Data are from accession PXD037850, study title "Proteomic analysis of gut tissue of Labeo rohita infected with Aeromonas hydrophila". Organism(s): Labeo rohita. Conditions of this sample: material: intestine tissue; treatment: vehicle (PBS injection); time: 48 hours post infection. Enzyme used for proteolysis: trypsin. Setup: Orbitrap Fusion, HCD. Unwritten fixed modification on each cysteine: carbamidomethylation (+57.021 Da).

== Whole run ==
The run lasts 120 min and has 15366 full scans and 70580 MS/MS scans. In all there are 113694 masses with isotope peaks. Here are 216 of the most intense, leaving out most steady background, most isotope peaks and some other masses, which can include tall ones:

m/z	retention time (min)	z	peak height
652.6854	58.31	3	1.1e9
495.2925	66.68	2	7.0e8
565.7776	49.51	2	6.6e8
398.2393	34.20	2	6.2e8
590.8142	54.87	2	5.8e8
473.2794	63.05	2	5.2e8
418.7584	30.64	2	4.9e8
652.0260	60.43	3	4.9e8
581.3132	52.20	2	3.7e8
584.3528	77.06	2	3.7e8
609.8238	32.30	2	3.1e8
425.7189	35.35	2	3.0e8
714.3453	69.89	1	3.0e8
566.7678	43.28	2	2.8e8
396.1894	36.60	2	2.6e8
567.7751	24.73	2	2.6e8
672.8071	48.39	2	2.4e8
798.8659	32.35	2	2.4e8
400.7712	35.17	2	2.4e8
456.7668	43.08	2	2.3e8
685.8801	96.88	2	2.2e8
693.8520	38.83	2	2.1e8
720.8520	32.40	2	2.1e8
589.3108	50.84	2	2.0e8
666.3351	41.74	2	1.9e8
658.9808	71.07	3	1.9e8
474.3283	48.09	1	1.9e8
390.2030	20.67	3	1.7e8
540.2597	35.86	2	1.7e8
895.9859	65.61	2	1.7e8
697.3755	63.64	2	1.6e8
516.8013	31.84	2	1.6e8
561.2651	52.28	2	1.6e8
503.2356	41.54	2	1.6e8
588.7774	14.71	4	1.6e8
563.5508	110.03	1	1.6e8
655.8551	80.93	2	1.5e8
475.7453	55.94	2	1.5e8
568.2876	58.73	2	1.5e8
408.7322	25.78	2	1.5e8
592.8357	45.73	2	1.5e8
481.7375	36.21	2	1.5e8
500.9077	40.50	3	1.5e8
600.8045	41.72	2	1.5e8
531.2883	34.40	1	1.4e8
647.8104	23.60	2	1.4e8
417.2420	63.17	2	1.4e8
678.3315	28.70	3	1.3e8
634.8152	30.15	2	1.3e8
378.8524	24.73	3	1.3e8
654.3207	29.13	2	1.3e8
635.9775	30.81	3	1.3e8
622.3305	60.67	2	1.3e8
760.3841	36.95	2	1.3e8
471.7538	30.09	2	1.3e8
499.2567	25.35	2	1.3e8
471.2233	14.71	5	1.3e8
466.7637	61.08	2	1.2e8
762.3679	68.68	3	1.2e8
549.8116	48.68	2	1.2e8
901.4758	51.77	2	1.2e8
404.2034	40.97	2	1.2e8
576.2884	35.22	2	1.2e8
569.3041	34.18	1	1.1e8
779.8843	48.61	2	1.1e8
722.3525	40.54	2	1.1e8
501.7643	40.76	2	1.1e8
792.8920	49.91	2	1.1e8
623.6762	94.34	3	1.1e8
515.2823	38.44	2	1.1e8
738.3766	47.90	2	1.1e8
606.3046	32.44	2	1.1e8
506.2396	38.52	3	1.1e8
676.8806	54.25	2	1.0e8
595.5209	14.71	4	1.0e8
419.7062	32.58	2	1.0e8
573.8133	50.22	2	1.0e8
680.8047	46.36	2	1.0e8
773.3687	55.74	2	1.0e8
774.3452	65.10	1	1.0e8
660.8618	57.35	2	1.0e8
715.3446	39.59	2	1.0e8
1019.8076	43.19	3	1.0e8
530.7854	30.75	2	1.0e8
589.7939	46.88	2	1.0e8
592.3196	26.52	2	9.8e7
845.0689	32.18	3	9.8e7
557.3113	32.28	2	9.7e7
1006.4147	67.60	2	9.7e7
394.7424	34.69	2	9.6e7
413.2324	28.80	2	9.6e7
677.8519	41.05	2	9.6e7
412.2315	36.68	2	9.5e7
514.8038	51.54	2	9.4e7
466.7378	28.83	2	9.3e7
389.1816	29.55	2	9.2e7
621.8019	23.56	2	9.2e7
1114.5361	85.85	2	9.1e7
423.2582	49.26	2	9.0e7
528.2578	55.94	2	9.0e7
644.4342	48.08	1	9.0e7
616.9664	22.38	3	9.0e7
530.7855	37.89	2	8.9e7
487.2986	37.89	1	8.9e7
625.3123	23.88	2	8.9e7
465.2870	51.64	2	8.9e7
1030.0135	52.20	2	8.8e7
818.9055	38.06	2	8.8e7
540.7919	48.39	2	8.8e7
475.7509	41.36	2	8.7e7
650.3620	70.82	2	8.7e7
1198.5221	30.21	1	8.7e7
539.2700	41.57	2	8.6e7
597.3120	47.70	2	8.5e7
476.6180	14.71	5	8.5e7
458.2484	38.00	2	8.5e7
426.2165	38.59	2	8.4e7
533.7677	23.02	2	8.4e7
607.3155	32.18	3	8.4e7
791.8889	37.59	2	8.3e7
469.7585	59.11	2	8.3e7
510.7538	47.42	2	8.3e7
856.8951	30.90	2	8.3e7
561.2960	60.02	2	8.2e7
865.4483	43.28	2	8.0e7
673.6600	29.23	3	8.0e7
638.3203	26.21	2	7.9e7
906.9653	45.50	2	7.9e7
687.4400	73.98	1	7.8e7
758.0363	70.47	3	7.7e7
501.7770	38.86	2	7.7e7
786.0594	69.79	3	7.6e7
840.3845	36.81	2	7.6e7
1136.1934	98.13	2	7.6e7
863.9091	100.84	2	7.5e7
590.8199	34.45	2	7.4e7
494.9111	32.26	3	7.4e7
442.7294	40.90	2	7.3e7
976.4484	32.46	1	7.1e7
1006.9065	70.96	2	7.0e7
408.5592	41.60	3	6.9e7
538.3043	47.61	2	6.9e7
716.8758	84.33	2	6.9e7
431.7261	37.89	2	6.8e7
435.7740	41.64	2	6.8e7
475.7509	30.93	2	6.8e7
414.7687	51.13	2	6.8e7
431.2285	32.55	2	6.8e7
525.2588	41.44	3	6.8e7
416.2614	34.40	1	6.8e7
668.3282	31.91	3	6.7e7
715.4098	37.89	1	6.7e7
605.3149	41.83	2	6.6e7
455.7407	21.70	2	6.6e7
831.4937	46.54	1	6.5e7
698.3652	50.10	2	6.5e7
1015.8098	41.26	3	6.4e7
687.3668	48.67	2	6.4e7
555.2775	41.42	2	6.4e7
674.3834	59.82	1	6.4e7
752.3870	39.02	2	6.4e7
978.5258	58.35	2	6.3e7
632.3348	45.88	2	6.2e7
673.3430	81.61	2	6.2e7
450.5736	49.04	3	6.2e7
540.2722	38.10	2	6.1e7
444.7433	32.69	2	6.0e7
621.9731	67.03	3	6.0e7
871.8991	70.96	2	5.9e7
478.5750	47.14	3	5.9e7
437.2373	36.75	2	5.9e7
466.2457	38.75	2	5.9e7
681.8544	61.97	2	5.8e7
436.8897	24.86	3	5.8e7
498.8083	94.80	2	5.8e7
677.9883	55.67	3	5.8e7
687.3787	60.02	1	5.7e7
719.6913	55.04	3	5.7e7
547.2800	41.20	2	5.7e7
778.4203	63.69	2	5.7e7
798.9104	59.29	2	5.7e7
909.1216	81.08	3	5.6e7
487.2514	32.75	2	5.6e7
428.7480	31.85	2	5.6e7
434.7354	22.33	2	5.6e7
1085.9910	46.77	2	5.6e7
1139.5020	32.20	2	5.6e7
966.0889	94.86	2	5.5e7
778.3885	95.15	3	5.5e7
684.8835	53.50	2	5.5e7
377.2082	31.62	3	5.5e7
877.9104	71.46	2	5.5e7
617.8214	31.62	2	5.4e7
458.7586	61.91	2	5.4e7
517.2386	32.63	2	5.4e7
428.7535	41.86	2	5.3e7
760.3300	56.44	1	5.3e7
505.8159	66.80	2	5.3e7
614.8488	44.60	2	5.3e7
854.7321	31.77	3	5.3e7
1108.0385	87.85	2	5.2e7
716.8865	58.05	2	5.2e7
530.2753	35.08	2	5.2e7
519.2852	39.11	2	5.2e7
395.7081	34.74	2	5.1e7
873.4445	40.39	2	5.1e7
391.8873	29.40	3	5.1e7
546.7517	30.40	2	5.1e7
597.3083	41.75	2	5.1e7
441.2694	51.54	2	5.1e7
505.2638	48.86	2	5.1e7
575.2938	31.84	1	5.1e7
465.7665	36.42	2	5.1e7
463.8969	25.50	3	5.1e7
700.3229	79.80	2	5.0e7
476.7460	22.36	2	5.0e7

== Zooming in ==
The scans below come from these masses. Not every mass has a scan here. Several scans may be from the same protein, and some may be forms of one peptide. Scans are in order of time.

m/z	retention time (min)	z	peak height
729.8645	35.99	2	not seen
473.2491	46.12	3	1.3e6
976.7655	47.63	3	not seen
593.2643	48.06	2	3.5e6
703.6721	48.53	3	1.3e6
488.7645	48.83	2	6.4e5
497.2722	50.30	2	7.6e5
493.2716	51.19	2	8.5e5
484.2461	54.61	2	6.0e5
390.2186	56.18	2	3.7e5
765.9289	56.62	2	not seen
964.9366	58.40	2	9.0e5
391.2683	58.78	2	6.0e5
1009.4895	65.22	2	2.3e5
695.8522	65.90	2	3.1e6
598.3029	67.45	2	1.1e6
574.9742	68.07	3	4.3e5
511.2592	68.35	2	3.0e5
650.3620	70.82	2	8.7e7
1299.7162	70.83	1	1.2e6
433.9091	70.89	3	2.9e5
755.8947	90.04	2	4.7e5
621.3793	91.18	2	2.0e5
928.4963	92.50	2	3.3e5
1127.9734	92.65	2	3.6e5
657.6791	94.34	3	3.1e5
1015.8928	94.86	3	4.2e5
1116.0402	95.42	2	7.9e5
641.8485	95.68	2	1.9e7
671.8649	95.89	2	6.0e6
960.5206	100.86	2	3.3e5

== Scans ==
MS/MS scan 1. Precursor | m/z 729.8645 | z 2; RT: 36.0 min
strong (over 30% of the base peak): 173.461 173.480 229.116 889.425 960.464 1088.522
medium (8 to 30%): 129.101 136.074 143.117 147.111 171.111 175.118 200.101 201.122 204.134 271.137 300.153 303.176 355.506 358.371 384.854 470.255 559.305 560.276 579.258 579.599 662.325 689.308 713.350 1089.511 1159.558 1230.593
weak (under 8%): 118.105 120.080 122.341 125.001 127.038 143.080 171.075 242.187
Ions assigned:
| m/z | ion |
|---|---|
| 960.464 | y8 |
| 889.425 | y7 |
| 1088.522 | y9 |
| 229.116 | b2 |
| 300.153 | b3 |
| 1230.593 | y11 |
| 303.176 | y2 |
| 1159.558 | y10 |
| 201.122 | a2 |
| 175.118 | y1 |
| 689.308 | y5 |
| 271.137 | int(AAQ) |
| 200.101 | int(AQ) |
| 560.276 | y4 |
| 143.080 | int(AA) |
Likeliest peptide: VEAAQASLEQEQR
Est. probability: 99%

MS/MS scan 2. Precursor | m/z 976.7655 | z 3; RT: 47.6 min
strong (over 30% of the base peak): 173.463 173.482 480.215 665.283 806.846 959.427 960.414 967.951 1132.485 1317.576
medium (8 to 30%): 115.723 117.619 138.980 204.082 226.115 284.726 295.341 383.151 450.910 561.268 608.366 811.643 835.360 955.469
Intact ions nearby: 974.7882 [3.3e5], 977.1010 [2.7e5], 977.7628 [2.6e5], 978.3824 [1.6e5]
Ions assigned: none
Likeliest peptide: no reliable match

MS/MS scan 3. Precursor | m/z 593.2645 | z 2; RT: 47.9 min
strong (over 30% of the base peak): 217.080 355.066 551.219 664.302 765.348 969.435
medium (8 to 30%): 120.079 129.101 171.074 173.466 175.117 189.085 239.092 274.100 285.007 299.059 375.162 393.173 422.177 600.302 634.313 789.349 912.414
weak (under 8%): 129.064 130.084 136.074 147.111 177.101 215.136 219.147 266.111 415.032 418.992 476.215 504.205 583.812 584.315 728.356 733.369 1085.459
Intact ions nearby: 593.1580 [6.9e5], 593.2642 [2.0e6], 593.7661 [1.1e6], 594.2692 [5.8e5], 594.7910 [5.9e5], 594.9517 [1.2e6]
Ions assigned:
| m/z | ion |
|---|---|
| 765.348 | y6 |
| 551.219 | y4 |
| 969.435 | y8 |
| 664.302 | y5 |
| 217.080 | b2 |
| 274.100 | b3 |
| 422.177 | y3 |
| 120.079 | imm F |
| 189.085 | a2 |
| 912.414 | y7 |
| 175.117 | y1 |
| 504.205 | b5-H2O |
| 215.136 | int(TI) |
| 476.215 | y8-H2O++ |
Likeliest peptide: TDGFTIESCR
Est. probability: 99%

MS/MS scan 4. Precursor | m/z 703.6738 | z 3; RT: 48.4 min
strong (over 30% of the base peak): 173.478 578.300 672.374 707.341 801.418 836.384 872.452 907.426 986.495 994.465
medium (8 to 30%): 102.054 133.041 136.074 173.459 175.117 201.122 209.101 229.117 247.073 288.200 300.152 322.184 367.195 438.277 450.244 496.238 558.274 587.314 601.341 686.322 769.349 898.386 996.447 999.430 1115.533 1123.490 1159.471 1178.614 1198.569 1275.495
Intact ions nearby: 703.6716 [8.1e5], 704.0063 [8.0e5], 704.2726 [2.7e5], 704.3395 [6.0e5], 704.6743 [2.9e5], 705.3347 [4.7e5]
Ions assigned:
| m/z | ion |
|---|---|
| 801.418 | b7 |
| 907.426 | y7 |
| 836.384 | y6 |
| 872.452 | b8 |
| 707.341 | y5 |
| 986.495 | b9 |
| 578.300 | y4 |
| 672.374 | b6 |
| 601.341 | b5 |
| 102.054 | imm E |
| 175.117 | y1 |
| 136.074 | imm Y |
| 322.184 | y2 |
| 450.244 | y3 |
| 1115.533 | b10 |
| 438.277 | b4 |
| 1123.490 | y9 |
| 558.274 | b10++ |
Likeliest peptide: RPLAYAEANESAEEQQFR
Est. probability: 99%

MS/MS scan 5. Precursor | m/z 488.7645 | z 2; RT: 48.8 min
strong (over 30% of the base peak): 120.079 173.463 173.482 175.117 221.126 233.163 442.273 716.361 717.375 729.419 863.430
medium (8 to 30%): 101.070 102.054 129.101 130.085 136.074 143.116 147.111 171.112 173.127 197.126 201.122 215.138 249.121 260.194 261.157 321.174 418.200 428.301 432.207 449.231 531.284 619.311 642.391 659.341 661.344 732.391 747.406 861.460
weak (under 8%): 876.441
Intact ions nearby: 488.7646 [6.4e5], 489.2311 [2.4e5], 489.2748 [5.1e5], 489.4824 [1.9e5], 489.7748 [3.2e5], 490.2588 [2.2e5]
Ions assigned:
| m/z | ion |
|---|---|
| 120.079 | imm F |
| 716.361 | y7 |
| 233.163 | a2 |
| 863.430 | y8 |
| 175.117 | y1 |
| 531.284 | y5 |
| 418.200 | y4 |
| 659.341 | y6 |
| 261.157 | b2 |
| 101.070 | imm Q |
| 102.054 | imm E |
Likeliest peptide: IFGQLGGER
Est. probability: 98%
Likely interfering peptide: TFSSIPVAR [z=2] - b2 249.121, y4 442.273, y6 642.391, y7 729.419, b7 732.391

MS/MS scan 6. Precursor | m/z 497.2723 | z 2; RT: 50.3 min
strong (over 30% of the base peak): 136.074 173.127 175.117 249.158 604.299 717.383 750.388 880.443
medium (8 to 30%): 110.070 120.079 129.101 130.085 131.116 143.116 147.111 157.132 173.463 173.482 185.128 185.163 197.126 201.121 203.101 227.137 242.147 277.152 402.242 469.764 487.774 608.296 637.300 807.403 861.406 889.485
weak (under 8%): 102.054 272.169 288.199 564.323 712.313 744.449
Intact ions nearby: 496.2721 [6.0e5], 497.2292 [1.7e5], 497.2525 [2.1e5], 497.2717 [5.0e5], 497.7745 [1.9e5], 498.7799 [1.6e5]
Ions assigned:
| m/z | ion |
|---|---|
| 717.383 | y6 |
| 136.074 | imm Y |
| 249.158 | a2 |
| 604.299 | y5 |
| 880.443 | y7 |
| 175.117 | y1 |
| 173.127 | int(LS-CO) |
| 277.152 | b2 |
| 402.242 | y3 |
| 201.121 | int(LS) |
| 288.199 | y2 |
Likeliest peptide: IYLSDNIR
Est. probability: 99%

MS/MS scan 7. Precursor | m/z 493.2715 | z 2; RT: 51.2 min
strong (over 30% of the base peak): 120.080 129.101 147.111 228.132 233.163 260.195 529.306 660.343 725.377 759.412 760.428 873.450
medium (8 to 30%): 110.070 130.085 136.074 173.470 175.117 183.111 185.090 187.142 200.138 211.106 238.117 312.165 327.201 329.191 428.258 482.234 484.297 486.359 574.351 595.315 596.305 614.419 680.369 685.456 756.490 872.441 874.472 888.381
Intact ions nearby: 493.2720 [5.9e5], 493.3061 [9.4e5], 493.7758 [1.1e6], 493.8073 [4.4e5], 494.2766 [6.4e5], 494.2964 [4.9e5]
Ions assigned:
| m/z | ion |
|---|---|
| 120.080 | imm F |
| 147.111 | y1 |
| 725.377 | y6 |
| 129.101 | y1-H2O |
| 233.163 | a2 |
| 260.195 | y2 |
| 872.441 | y7 |
| 130.085 | y1-NH3 |
| 136.074 | imm Y |
Likeliest peptide: IFSNYTIK
Est. probability: 75%

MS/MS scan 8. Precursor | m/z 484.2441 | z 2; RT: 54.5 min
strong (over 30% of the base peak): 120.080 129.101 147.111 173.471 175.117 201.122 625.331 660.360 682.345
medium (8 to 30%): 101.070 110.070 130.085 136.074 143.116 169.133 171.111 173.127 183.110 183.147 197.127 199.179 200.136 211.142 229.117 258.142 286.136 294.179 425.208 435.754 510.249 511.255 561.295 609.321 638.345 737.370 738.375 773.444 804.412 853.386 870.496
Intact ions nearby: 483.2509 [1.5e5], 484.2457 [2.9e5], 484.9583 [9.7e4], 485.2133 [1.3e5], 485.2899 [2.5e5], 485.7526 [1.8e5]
Ions assigned:
| m/z | ion |
|---|---|
| 682.345 | y6 |
| 625.331 | y5 |
| 175.117 | y1 |
| 136.074 | imm Y |
| 258.142 | a3 |
| 425.208 | y3 |
| 286.136 | b3 |
Likeliest peptide: DGLGSLSYR
Est. probability: 55%

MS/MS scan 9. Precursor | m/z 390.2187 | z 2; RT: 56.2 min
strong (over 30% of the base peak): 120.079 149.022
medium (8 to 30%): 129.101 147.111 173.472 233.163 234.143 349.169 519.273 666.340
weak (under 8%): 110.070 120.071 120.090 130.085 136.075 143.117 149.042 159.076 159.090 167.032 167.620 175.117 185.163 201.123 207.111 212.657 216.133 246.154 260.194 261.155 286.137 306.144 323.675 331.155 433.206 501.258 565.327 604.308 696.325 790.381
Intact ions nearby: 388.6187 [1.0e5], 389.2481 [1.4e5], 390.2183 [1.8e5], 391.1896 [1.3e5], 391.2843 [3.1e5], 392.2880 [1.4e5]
Ions assigned:
| m/z | ion |
|---|---|
| 120.079 | imm F |
| 234.143 | y2 |
| 519.273 | y5 |
| 233.163 | a2 |
| 129.101 | y1-H2O |
| 349.169 | y3 |
| 666.340 | y6 |
| 147.111 | y1 |
| 216.133 | y2-H2O |
| 130.085 | y1-NH3 |
| 286.137 | int(GID) |
| 501.258 | y5-H2O |
| 433.206 | int(FGID) |
| 261.155 | b2 |
| 331.155 | y3-H2O |
Likeliest peptide: LFGIDSK
Est. probability: 95%

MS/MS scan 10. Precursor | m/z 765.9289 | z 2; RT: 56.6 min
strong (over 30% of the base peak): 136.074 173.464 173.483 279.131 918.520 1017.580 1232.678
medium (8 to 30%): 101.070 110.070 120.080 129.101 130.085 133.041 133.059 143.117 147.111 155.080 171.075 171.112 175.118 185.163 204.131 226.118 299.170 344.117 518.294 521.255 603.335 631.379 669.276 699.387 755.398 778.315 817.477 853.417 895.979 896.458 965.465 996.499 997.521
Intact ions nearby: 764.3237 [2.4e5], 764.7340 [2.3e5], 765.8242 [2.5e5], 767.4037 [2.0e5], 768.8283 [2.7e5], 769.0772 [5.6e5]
Ions assigned:
| m/z | ion |
|---|---|
| 918.520 | y8 |
| 1017.580 | y9 |
| 1232.678 | y11 |
| 101.070 | imm Q |
| 129.101 | y1-H2O |
| 143.117 | a2 |
| 817.477 | y7 |
| 171.112 | b2 |
| 299.170 | b3 |
| 147.111 | y1 |
| 699.387 | y6-NH3 |
| 603.335 | y5 |
| 130.085 | y1-NH3 |
Likeliest peptide: GLQSQVTTLNTQLK
Est. probability: 99%

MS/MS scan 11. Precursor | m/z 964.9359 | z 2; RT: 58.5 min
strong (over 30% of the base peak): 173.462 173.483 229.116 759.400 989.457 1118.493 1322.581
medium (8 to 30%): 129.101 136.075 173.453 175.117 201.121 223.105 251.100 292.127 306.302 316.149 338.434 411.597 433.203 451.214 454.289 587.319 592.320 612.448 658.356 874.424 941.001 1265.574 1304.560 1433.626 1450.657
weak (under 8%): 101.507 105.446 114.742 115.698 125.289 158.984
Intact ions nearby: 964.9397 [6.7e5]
Ions assigned:
| m/z | ion |
|---|---|
| 1322.581 | y12 |
| 1118.493 | y10 |
| 989.457 | y9 |
| 229.116 | b2 |
| 759.400 | y7 |
| 1265.574 | y11 |
| 201.121 | a2 |
| 874.424 | y8 |
| 587.319 | y5 |
| 316.149 | b3 |
| 175.117 | y1 |
| 223.105 | int(SY-CO) |
| 1450.657 | y13 |
| 658.356 | y6 |
| 1433.626 | y13-NH3 |
| 251.100 | int(SY) |
| 1304.560 | y12-H2O |
| 136.075 | imm Y |
| 292.127 | int(YQ) |
Likeliest peptide: VESYQGFEDDTAANNIR
Est. probability: 99%

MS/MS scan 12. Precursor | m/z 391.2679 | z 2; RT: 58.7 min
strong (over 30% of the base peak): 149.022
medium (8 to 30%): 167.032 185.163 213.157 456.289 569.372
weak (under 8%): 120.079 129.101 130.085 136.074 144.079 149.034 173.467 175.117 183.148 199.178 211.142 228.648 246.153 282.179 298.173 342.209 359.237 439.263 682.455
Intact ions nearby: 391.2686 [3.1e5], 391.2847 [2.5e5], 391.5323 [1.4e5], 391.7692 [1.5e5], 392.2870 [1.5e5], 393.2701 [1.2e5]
Ions assigned:
| m/z | ion |
|---|---|
| 456.289 | y4 |
| 185.163 | a2 |
| 569.372 | y5 |
| 213.157 | b2 |
| 228.648 | y4++ |
| 175.117 | y1 |
| 682.455 | y6 |
| 439.263 | y4-NH3 |
| 359.237 | y3 |
| 246.153 | y2 |
| 282.179 | int(PLA) |
| 342.209 | y3-NH3 |
Likeliest peptide: VLLPLAR
Est. probability: 99%

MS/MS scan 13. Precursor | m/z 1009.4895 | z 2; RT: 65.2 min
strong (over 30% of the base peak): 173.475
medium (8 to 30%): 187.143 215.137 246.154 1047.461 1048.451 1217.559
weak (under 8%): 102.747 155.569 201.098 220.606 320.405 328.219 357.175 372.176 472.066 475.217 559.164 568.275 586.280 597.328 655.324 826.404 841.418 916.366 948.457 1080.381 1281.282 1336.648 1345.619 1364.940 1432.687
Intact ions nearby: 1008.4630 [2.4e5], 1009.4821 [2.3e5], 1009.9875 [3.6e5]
Ions assigned:
| m/z | ion |
|---|---|
| 1047.461 | y10 |
| 1217.559 | y12 |
| 215.137 | b2 |
| 246.154 | y2 |
| 187.143 | a2 |
| 1345.619 | y13 |
| 328.219 | b3 |
| 655.324 | b6-H2O |
| 475.217 | y4 |
Likeliest peptide: TLIEESQGIGDDTALNDAR
Est. probability: 90%

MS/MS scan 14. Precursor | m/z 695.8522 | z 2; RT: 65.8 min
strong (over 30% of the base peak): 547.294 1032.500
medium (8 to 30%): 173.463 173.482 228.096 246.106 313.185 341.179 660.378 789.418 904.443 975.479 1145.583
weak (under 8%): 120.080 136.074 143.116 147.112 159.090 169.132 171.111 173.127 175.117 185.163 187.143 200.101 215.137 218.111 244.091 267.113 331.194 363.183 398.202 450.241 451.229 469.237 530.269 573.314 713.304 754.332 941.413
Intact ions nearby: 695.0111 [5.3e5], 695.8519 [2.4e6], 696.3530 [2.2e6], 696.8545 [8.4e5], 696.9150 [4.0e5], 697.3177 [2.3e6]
Ions assigned:
| m/z | ion |
|---|---|
| 1032.500 | y10 |
| 547.294 | y5 |
| 246.106 | b3 |
| 904.443 | y8 |
| 975.479 | y9 |
| 789.418 | y7 |
| 228.096 | b3-H2O |
| 660.378 | y6 |
| 341.179 | b4-H2O |
| 1145.583 | y11 |
| 187.143 | int(TI-CO) |
| 175.117 | y1 |
| 530.269 | y5-NH3 |
| 398.202 | b5-H2O |
| 469.237 | b6-H2O |
| 120.080 | imm F |
| 713.304 | b8-H2O |
| 450.241 | y4 |
| 218.111 | a3 |
| 171.111 | int(IG) |
| 244.091 | int(GAD) |
| 215.137 | int(TI) |
| 143.116 | int(IG-CO) |
Likeliest peptide: SGTIGADELPGAFR
Est. probability: 99%

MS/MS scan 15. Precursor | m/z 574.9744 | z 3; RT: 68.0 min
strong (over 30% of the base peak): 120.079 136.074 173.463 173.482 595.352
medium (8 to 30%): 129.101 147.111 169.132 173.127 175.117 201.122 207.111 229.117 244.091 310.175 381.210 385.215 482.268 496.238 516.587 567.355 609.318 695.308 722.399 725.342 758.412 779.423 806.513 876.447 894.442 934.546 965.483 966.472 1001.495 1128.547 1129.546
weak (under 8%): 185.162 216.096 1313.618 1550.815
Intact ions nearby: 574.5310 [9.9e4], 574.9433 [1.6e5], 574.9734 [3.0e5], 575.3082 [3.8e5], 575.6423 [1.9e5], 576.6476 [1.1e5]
Ions assigned:
| m/z | ion |
|---|---|
| 136.074 | imm Y |
| 595.352 | b5 |
| 120.079 | b2-NH3++ |
| 758.412 | b6 |
| 567.355 | a5 |
| 609.318 | y5 |
| 482.268 | b4 |
| 894.442 | y8 |
| 385.215 | b3 |
| 779.423 | y7 |
| 965.483 | y9 |
| 129.101 | y1-H2O |
| 147.111 | y1 |
| 496.238 | y4 |
| 1001.495 | b9 |
| 381.210 | y3 |
| 201.122 | int(VE-CO) |
| 722.399 | y6 |
| 1128.547 | y10 |
| 229.117 | int(VE) |
| 310.175 | y2 |
| 244.091 | int(ADG) |
| 876.447 | y8-H2O |
Likeliest peptide: RVEPIYADGLIDAYK
Est. probability: 99%

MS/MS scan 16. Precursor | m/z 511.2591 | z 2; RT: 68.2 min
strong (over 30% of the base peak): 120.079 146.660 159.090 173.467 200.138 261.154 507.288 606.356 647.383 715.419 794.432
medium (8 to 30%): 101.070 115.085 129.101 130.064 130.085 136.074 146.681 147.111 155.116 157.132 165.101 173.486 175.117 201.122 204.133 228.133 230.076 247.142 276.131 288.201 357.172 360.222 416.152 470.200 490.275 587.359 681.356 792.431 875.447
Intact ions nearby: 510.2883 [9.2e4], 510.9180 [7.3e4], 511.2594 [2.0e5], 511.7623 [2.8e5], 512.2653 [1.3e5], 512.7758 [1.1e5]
Ions assigned:
| m/z | ion |
|---|---|
| 120.079 | imm F |
| 159.090 | imm W |
| 507.288 | y5 |
| 261.154 | y3 |
| 606.356 | y6 |
| 129.101 | y1-H2O |
| 147.111 | y1 |
| 230.076 | b2 |
| 792.431 | y7 |
| 204.133 | y2 |
| 360.222 | y4 |
| 416.152 | b3 |
| 130.085 | y1-NH3 |
Likeliest peptide: DNWVFVGGK
Est. probability: 99%

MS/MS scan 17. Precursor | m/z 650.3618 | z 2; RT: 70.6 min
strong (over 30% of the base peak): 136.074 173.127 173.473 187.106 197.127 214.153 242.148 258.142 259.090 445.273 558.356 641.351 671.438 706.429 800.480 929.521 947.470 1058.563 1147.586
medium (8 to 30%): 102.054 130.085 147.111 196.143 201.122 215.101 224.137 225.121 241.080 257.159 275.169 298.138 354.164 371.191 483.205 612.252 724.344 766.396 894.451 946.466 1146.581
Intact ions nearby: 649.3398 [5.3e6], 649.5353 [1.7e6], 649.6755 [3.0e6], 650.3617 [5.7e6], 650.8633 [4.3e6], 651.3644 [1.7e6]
Ions assigned:
| m/z | ion |
|---|---|
| 641.351 | precursor-H2O++ |
| 1058.563 | y9 |
| 214.153 | a2 |
| 929.521 | y8 |
| 258.142 | y2-NH3 |
| 242.148 | b2 |
| 894.451 | b8-H2O |
| 275.169 | y2 |
| 354.164 | b3-NH3 |
| 147.111 | y1 |
| 102.054 | imm E |
| 130.085 | y1-NH3 |
| 224.137 | b2-H2O |
| 225.121 | b2-NH3 |
| 257.159 | y2-H2O |
| 371.191 | b3 |
Likeliest peptide: QLEDELLALQK
Est. probability: 85%
Alternative assignments: QLEEDLLALQK (5%)

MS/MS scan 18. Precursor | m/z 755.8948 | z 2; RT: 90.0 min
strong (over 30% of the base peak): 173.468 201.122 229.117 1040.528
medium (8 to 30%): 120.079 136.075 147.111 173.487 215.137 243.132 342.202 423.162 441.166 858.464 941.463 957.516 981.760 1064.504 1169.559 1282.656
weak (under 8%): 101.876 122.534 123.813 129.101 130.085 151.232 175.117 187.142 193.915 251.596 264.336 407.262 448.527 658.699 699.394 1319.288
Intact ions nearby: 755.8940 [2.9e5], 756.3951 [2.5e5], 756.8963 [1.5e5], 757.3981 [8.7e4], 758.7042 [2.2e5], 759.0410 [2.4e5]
Ions assigned:
| m/z | ion |
|---|---|
| 201.122 | a2 |
| 229.117 | b2 |
| 1040.528 | y8 |
| 941.463 | y7 |
| 243.132 | int(LE) |
| 120.079 | imm F |
| 342.202 | b3 |
| 215.137 | int(LE-CO) |
| 1282.656 | y10 |
| 147.111 | y1 |
| 136.075 | imm Y |
| 407.262 | y3 |
| 129.101 | y1-H2O |
| 130.085 | y1-NH3 |
Likeliest peptide: DILEVDQYQFLK
Est. probability: 95%

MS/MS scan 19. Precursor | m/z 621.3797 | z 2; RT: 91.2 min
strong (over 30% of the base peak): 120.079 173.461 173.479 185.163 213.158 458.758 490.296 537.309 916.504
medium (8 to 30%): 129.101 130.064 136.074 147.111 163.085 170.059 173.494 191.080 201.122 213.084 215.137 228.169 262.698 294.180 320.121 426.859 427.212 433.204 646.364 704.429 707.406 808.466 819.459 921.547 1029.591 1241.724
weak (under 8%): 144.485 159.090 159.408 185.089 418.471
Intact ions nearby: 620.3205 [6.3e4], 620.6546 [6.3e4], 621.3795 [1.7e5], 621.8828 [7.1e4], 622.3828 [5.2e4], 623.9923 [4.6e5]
Ions assigned:
| m/z | ion |
|---|---|
| 213.158 | b2 |
| 916.504 | y8 |
| 185.163 | a2 |
| 120.079 | imm F |
| 458.758 | y8++ |
| 490.296 | y4 |
| 129.101 | y1-H2O |
| 819.459 | y7 |
| 1029.591 | y9 |
| 294.180 | y2 |
| 704.429 | y6 |
| 147.111 | y1 |
| 213.084 | int(PD) |
| 427.212 | int(PDLT) |
| 215.137 | int(LT) |
| 185.089 | int(PD-CO) |
Likeliest peptide: LVLPDLTPVFK
Est. probability: 99%

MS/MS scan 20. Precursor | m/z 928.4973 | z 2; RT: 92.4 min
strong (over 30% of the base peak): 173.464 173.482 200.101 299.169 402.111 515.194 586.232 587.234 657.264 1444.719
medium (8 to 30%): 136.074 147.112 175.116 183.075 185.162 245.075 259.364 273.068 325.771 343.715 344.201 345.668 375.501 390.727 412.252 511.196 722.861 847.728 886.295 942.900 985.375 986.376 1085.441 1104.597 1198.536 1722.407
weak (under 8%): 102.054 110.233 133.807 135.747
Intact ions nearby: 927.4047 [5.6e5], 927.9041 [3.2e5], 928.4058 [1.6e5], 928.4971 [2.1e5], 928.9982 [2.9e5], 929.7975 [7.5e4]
Ions assigned:
| m/z | ion |
|---|---|
| 299.169 | b3 |
| 1444.719 | y12 |
| 200.101 | b2 |
| 722.861 | y12++ |
| 412.252 | b4 |
| 1104.597 | y9 |
| 183.075 | b2-NH3 |
| 147.112 | y1 |
| 102.054 | imm E |
Likeliest peptide: AQVLPENTQELIEMIK
Est. probability: 90%

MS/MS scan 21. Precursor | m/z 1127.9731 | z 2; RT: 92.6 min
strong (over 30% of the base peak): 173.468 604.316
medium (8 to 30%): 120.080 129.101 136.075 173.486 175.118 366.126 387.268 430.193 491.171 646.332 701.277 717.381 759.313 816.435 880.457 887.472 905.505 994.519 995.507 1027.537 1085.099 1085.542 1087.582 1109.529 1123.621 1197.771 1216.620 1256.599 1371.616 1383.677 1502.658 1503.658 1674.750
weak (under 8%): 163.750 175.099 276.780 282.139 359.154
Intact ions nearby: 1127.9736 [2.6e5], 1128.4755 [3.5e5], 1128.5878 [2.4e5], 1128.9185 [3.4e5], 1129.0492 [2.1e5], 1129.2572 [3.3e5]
Ions assigned:
| m/z | ion |
|---|---|
| 604.316 | y5 |
| 1371.616 | y11 |
| 136.075 | imm Y |
| 1256.599 | y10 |
| 175.118 | y1 |
| 1109.529 | y9 |
| 1503.658 | y12 isotope |
| 1502.658 | y12 |
| 387.268 | y3 |
| 366.126 | b3 |
| 880.457 | y7 |
| 120.080 | imm F |
Likeliest peptide: YSDESGNMDFDNYIGCLVR
Est. probability: 99%

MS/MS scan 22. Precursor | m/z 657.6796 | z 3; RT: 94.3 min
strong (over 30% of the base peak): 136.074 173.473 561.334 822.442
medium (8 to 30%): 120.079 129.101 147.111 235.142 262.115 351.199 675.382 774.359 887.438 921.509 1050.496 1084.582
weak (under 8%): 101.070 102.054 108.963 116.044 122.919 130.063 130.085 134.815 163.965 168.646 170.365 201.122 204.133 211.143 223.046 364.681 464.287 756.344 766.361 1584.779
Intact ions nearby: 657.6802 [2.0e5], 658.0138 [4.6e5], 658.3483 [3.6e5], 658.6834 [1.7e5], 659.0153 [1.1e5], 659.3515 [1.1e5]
Ions assigned:
| m/z | ion |
|---|---|
| 136.074 | imm Y |
| 822.442 | y7 |
| 561.334 | y5 |
| 120.079 | imm F |
| 921.509 | y8 |
| 887.438 | b9 |
| 351.199 | y3 |
| 262.115 | int(FN) |
| 1084.582 | y9 |
| 675.382 | y6 |
| 1050.496 | b10 |
| 129.101 | y1-H2O |
| 774.359 | b8 |
| 147.111 | y1 |
| 204.133 | y2 |
| 464.287 | y4 |
| 756.344 | b8-H2O |
| 130.085 | y1-NH3 |
| 211.143 | int(PI) |
| 201.122 | int(SL) |
Likeliest peptide: DKDTGLGSLYVFNPIFGK
Est. probability: 99%

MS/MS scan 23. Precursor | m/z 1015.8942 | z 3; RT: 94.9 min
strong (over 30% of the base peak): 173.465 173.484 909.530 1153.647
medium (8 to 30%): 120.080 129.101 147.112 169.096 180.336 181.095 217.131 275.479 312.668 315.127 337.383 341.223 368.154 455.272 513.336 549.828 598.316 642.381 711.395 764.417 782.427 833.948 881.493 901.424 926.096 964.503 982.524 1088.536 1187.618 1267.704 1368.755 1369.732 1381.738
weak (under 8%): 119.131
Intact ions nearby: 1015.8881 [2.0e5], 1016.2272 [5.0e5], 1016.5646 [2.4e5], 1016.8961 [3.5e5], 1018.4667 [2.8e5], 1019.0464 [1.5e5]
Ions assigned:
| m/z | ion |
|---|---|
| 1153.647 | y11 |
| 909.530 | y9 |
| 881.493 | b9 |
| 455.272 | y9++ |
| 1267.704 | y12 |
| 1368.755 | y13 |
| 782.427 | b8 |
| 598.316 | b6 |
| 513.336 | y5 |
| 642.381 | y6 |
| 147.112 | y1 |
| 711.395 | b7 |
| 764.417 | b8-H2O |
| 169.096 | int(PA) |
| 315.127 | int(GEQ) |
| 129.101 | y1-H2O |
| 120.080 | imm F |
Likeliest peptide: ALGEQVLAVTVGNQPTVTNPFPAVEPAVVK
Est. probability: 90%

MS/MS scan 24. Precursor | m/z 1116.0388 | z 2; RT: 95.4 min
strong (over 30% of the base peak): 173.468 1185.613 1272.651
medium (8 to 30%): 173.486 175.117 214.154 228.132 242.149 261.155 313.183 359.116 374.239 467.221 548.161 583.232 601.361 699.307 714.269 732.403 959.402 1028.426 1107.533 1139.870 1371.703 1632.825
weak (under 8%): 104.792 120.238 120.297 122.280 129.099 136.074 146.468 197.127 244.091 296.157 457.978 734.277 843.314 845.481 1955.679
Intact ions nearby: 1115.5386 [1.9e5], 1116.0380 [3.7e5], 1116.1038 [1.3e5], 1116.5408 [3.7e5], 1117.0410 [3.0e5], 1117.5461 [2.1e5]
Ions assigned:
| m/z | ion |
|---|---|
| 1272.651 | y11 |
| 1185.613 | y10 |
| 583.232 | b6-NH3 |
| 1371.703 | y12 |
| 242.149 | b2 |
| 359.116 | int(AGDD) |
| 214.154 | a2 |
| 714.269 | b7-NH3 |
| 732.403 | y6 |
| 228.132 | int(NI) |
| 374.239 | y3 |
| 1107.533 | precursor-NH3++ |
| 261.155 | y2 |
| 1028.426 | b10-H2O |
| 467.221 | b5-H2O |
| 313.183 | b3 |
| 959.402 | b9 |
| 601.361 | y5 |
| 699.307 | int(PNELMN) |
| 845.481 | y7 |
| 296.157 | b3-NH3 |
| 843.314 | b8-NH3 |
| 244.091 | int(NE) |
Likeliest peptide: QLAGDDMEVSPNELMNILNK
Est. probability: 99%

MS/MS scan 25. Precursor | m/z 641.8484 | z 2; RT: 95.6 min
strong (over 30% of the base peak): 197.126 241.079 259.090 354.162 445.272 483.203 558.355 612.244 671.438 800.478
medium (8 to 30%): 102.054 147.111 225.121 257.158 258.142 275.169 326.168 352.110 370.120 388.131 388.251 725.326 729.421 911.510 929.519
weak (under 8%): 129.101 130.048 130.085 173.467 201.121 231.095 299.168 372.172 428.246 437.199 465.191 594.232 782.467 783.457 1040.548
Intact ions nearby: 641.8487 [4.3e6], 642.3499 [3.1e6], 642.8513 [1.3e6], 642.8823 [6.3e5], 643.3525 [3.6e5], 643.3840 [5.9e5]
Ions assigned:
| m/z | ion |
|---|---|
| 197.126 | a2 |
| 354.162 | b3 |
| 800.478 | y7 |
| 483.203 | b4 |
| 929.519 | y8 |
| 102.054 | imm E |
| 275.169 | y2 |
| 225.121 | b2 |
| 258.142 | y2-NH3 |
| 147.111 | y1 |
| 257.158 | y2-H2O |
| 326.168 | a3 |
| 388.251 | y3 |
| 911.510 | y8-H2O |
| 465.191 | b4-H2O |
| 130.085 | y1-NH3 |
| 782.467 | y7-H2O |
| 372.172 | int(LEE) |
| 129.101 | y1-H2O |
| 783.457 | y7-NH3 |
| 1040.548 | y9-H2O |
Likeliest peptide: (-17.03)-QLEEDLLALQK
Est. probability: 60%
Alternative assignments: (-17.03)-QLEDELLALQK (15%)

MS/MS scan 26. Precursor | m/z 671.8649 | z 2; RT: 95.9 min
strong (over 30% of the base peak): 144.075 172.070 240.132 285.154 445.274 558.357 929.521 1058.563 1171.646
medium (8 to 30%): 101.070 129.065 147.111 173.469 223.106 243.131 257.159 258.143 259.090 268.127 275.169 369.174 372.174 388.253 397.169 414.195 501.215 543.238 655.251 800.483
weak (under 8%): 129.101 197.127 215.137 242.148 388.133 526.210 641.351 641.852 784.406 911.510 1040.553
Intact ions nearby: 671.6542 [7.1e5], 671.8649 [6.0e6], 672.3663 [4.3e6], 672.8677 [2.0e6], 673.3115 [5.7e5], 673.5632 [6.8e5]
Ions assigned:
| m/z | ion |
|---|---|
| 172.070 | b1 |
| 929.521 | y8 |
| 1171.646 | y10 |
| 1058.563 | y9 |
| 144.075 | a1 |
| 285.154 | b2 |
| 800.483 | y7 |
| 397.169 | b3-NH3 |
| 275.169 | y2 |
| 258.143 | y2-NH3 |
| 259.090 | int(EE) |
| 147.111 | y1 |
| 388.253 | y3 |
| 101.070 | imm Q |
| 414.195 | b3 |
| 372.174 | int(LEE) |
| 257.159 | a2 |
| 268.127 | b2-NH3 |
| 543.238 | b4 |
| 243.131 | int(LE) |
| 911.510 | y8-H2O |
| 1040.553 | y9-H2O |
| 526.210 | b4-NH3 |
| 215.137 | int(LE-CO) |
| 242.148 | int(LQ) |
| 129.101 | y1-H2O |
Likeliest peptide: (+43.01)-QLEEDLLALQK
Est. probability: 35%
Alternative assignments: (+43.01)-QLEDELLALQK (35%)

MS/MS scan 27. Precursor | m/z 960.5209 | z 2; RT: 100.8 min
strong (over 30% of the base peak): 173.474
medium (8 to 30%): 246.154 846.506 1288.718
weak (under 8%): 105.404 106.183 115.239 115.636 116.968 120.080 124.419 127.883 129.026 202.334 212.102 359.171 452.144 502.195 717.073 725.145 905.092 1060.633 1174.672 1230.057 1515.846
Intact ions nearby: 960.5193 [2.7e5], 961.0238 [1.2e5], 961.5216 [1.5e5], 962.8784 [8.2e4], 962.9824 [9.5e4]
Ions assigned:
| m/z | ion |
|---|---|
| 1288.718 | y11 |
| 846.506 | y7 |
| 246.154 | y2 |
| 1174.672 | y10 |
| 1515.846 | y13 |
| 120.080 | imm F |
| 1060.633 | y9 |
Likeliest peptide: EAGFNLNNTIFQLLVAR
Est. probability: 90%

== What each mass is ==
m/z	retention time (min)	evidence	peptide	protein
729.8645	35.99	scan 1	VEAAQASLEQEQR	Early endosome antigen 1-like protein (A0A498MM90)
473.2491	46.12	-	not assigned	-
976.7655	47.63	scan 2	not assigned	-
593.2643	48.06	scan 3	TDGFTIESCR	Calpain small subunit 1-like protein (A0A498N3H6)
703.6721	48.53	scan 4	RPLAYAEANESAEEQQFR	Calpain small subunit 1-like protein (A0A498N3H6)
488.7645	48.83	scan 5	IFGQLGGER	Nuclear pore membrane glycoprotein 210 (A0ABQ8LI62)
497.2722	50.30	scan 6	IYLSDNIR	Nuclear pore membrane glycoprotein 210 (A0ABQ8LI62)
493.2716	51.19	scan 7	IFSNYTIK (uncertain)	protein-tyrosine-phosphatase (A0ABQ8LJF7), if the peptide is right
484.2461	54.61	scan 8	DGLGSLSYR (uncertain)	Nuclear pore membrane glycoprotein 210 (A0ABQ8LI62), if the peptide is right
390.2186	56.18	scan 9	LFGIDSK	ER membrane protein complex subunit 1 (A0ABQ8LGF8)
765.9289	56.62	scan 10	GLQSQVTTLNTQLK	Early endosome antigen 1-like protein (A0A498MM90)
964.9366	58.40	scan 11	VESYQGFEDDTAANNIR	Vitelline membrane outer layer 1-like protein (A0A498MV63)
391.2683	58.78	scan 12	VLLPLAR	Nuclear pore membrane glycoprotein 210 (A0ABQ8LI62)
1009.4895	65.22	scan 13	TLIEESQGIGDDTALNDAR	Vitelline membrane outer layer 1-like protein (A0A498MV63)
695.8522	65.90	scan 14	SGTIGADELPGAFR	Calpain small subunit 1-like protein (A0A498N3H6)
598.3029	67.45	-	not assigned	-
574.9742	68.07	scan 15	RVEPIYADGLIDAYK	protein-tyrosine-phosphatase (A0ABQ8LJF7)
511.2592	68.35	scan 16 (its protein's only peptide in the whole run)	DNWVFVGGK	Interferon-induced GTP-binding Mx3-like protein (A0A498MQS0) (rests on one peptide)
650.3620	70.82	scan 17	QLEDELLALQK	Ras-related protein SEC4 (A0A498N908)
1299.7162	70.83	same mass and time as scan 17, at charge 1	QLEDELLALQK	Ras-related protein SEC4 (A0A498N908)
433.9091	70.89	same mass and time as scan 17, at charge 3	QLEDELLALQK	Ras-related protein SEC4 (A0A498N908)
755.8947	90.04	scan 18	DILEVDQYQFLK	protein-tyrosine-phosphatase (A0ABQ8LJF7)
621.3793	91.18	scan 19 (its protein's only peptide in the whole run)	LVLPDLTPVFK	SCY1 2 isoform X1 (A0A498L9W6) (rests on one peptide)
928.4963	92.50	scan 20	AQVLPENTQELIEMIK	protein-tyrosine-phosphatase (A0ABQ8LJF7)
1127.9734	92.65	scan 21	YSDESGNMDFDNYIGCLVR	Calpain small subunit 1-like protein (A0A498N3H6)
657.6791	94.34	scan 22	DKDTGLGSLYVFNPIFGK	ER membrane protein complex subunit 1 (A0ABQ8LGF8)
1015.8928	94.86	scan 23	ALGEQVLAVTVGNQPTVTNPFPAVEPAVVK	Nuclear pore membrane glycoprotein 210 (A0ABQ8LI62)
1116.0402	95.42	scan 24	QLAGDDMEVSPNELMNILNK	Calpain small subunit 1-like protein (A0A498N3H6)
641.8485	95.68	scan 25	(-17.03)-QLEEDLLALQK (uncertain)	-
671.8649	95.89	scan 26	(+43.01)-QLEEDLLALQK (only a guess)	-
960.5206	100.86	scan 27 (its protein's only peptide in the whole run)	EAGFNLNNTIFQLLVAR	Calpain-2 catalytic subunit-like protein (A0A498MM72) (rests on one peptide)

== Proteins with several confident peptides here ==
- Scans 1 and 10: 2 peptides of Early endosome antigen 1-like protein (ROHU_026449, A0A498MM90). These scans cover residues 896-909 and 1136-1148 of its 1344 residues.
- Scans 3, 4, 14, 21 and 24: 5 peptides of Calpain small subunit 1-like protein (ROHU_005303, A0A498N3H6). These scans cover residues 33-50, 55-74, 84-93, 134-147 and 165-183 of its 216 residues.
- Scans 5, 6, 12 and 23: 4 peptides of Nuclear pore membrane glycoprotein 210 (H4Q32_016168, A0ABQ8LI62). These scans cover residues 29-35, 409-416, 588-596 and 739-768 of its 1908 residues. Scan 8 may belong here too.
- Scans 9 and 22: 2 peptides of ER membrane protein complex subunit 1 (H4Q32_015797, A0ABQ8LGF8). These scans cover residues 493-499 and 541-558 of its 941 residues.
- Scans 11 and 13: 2 peptides of Vitelline membrane outer layer 1-like protein (ROHU_022117, A0A498MV63). These scans cover residues 668-684 and 720-738 of its 743 residues.
- Scans 15, 18 and 20: 3 peptides of protein-tyrosine-phosphatase (H4Q32_000307, A0ABQ8LJF7). These scans cover residues 696-710, 1020-1031 and 1034-1049 of its 1219 residues. Scan 7 may belong here too.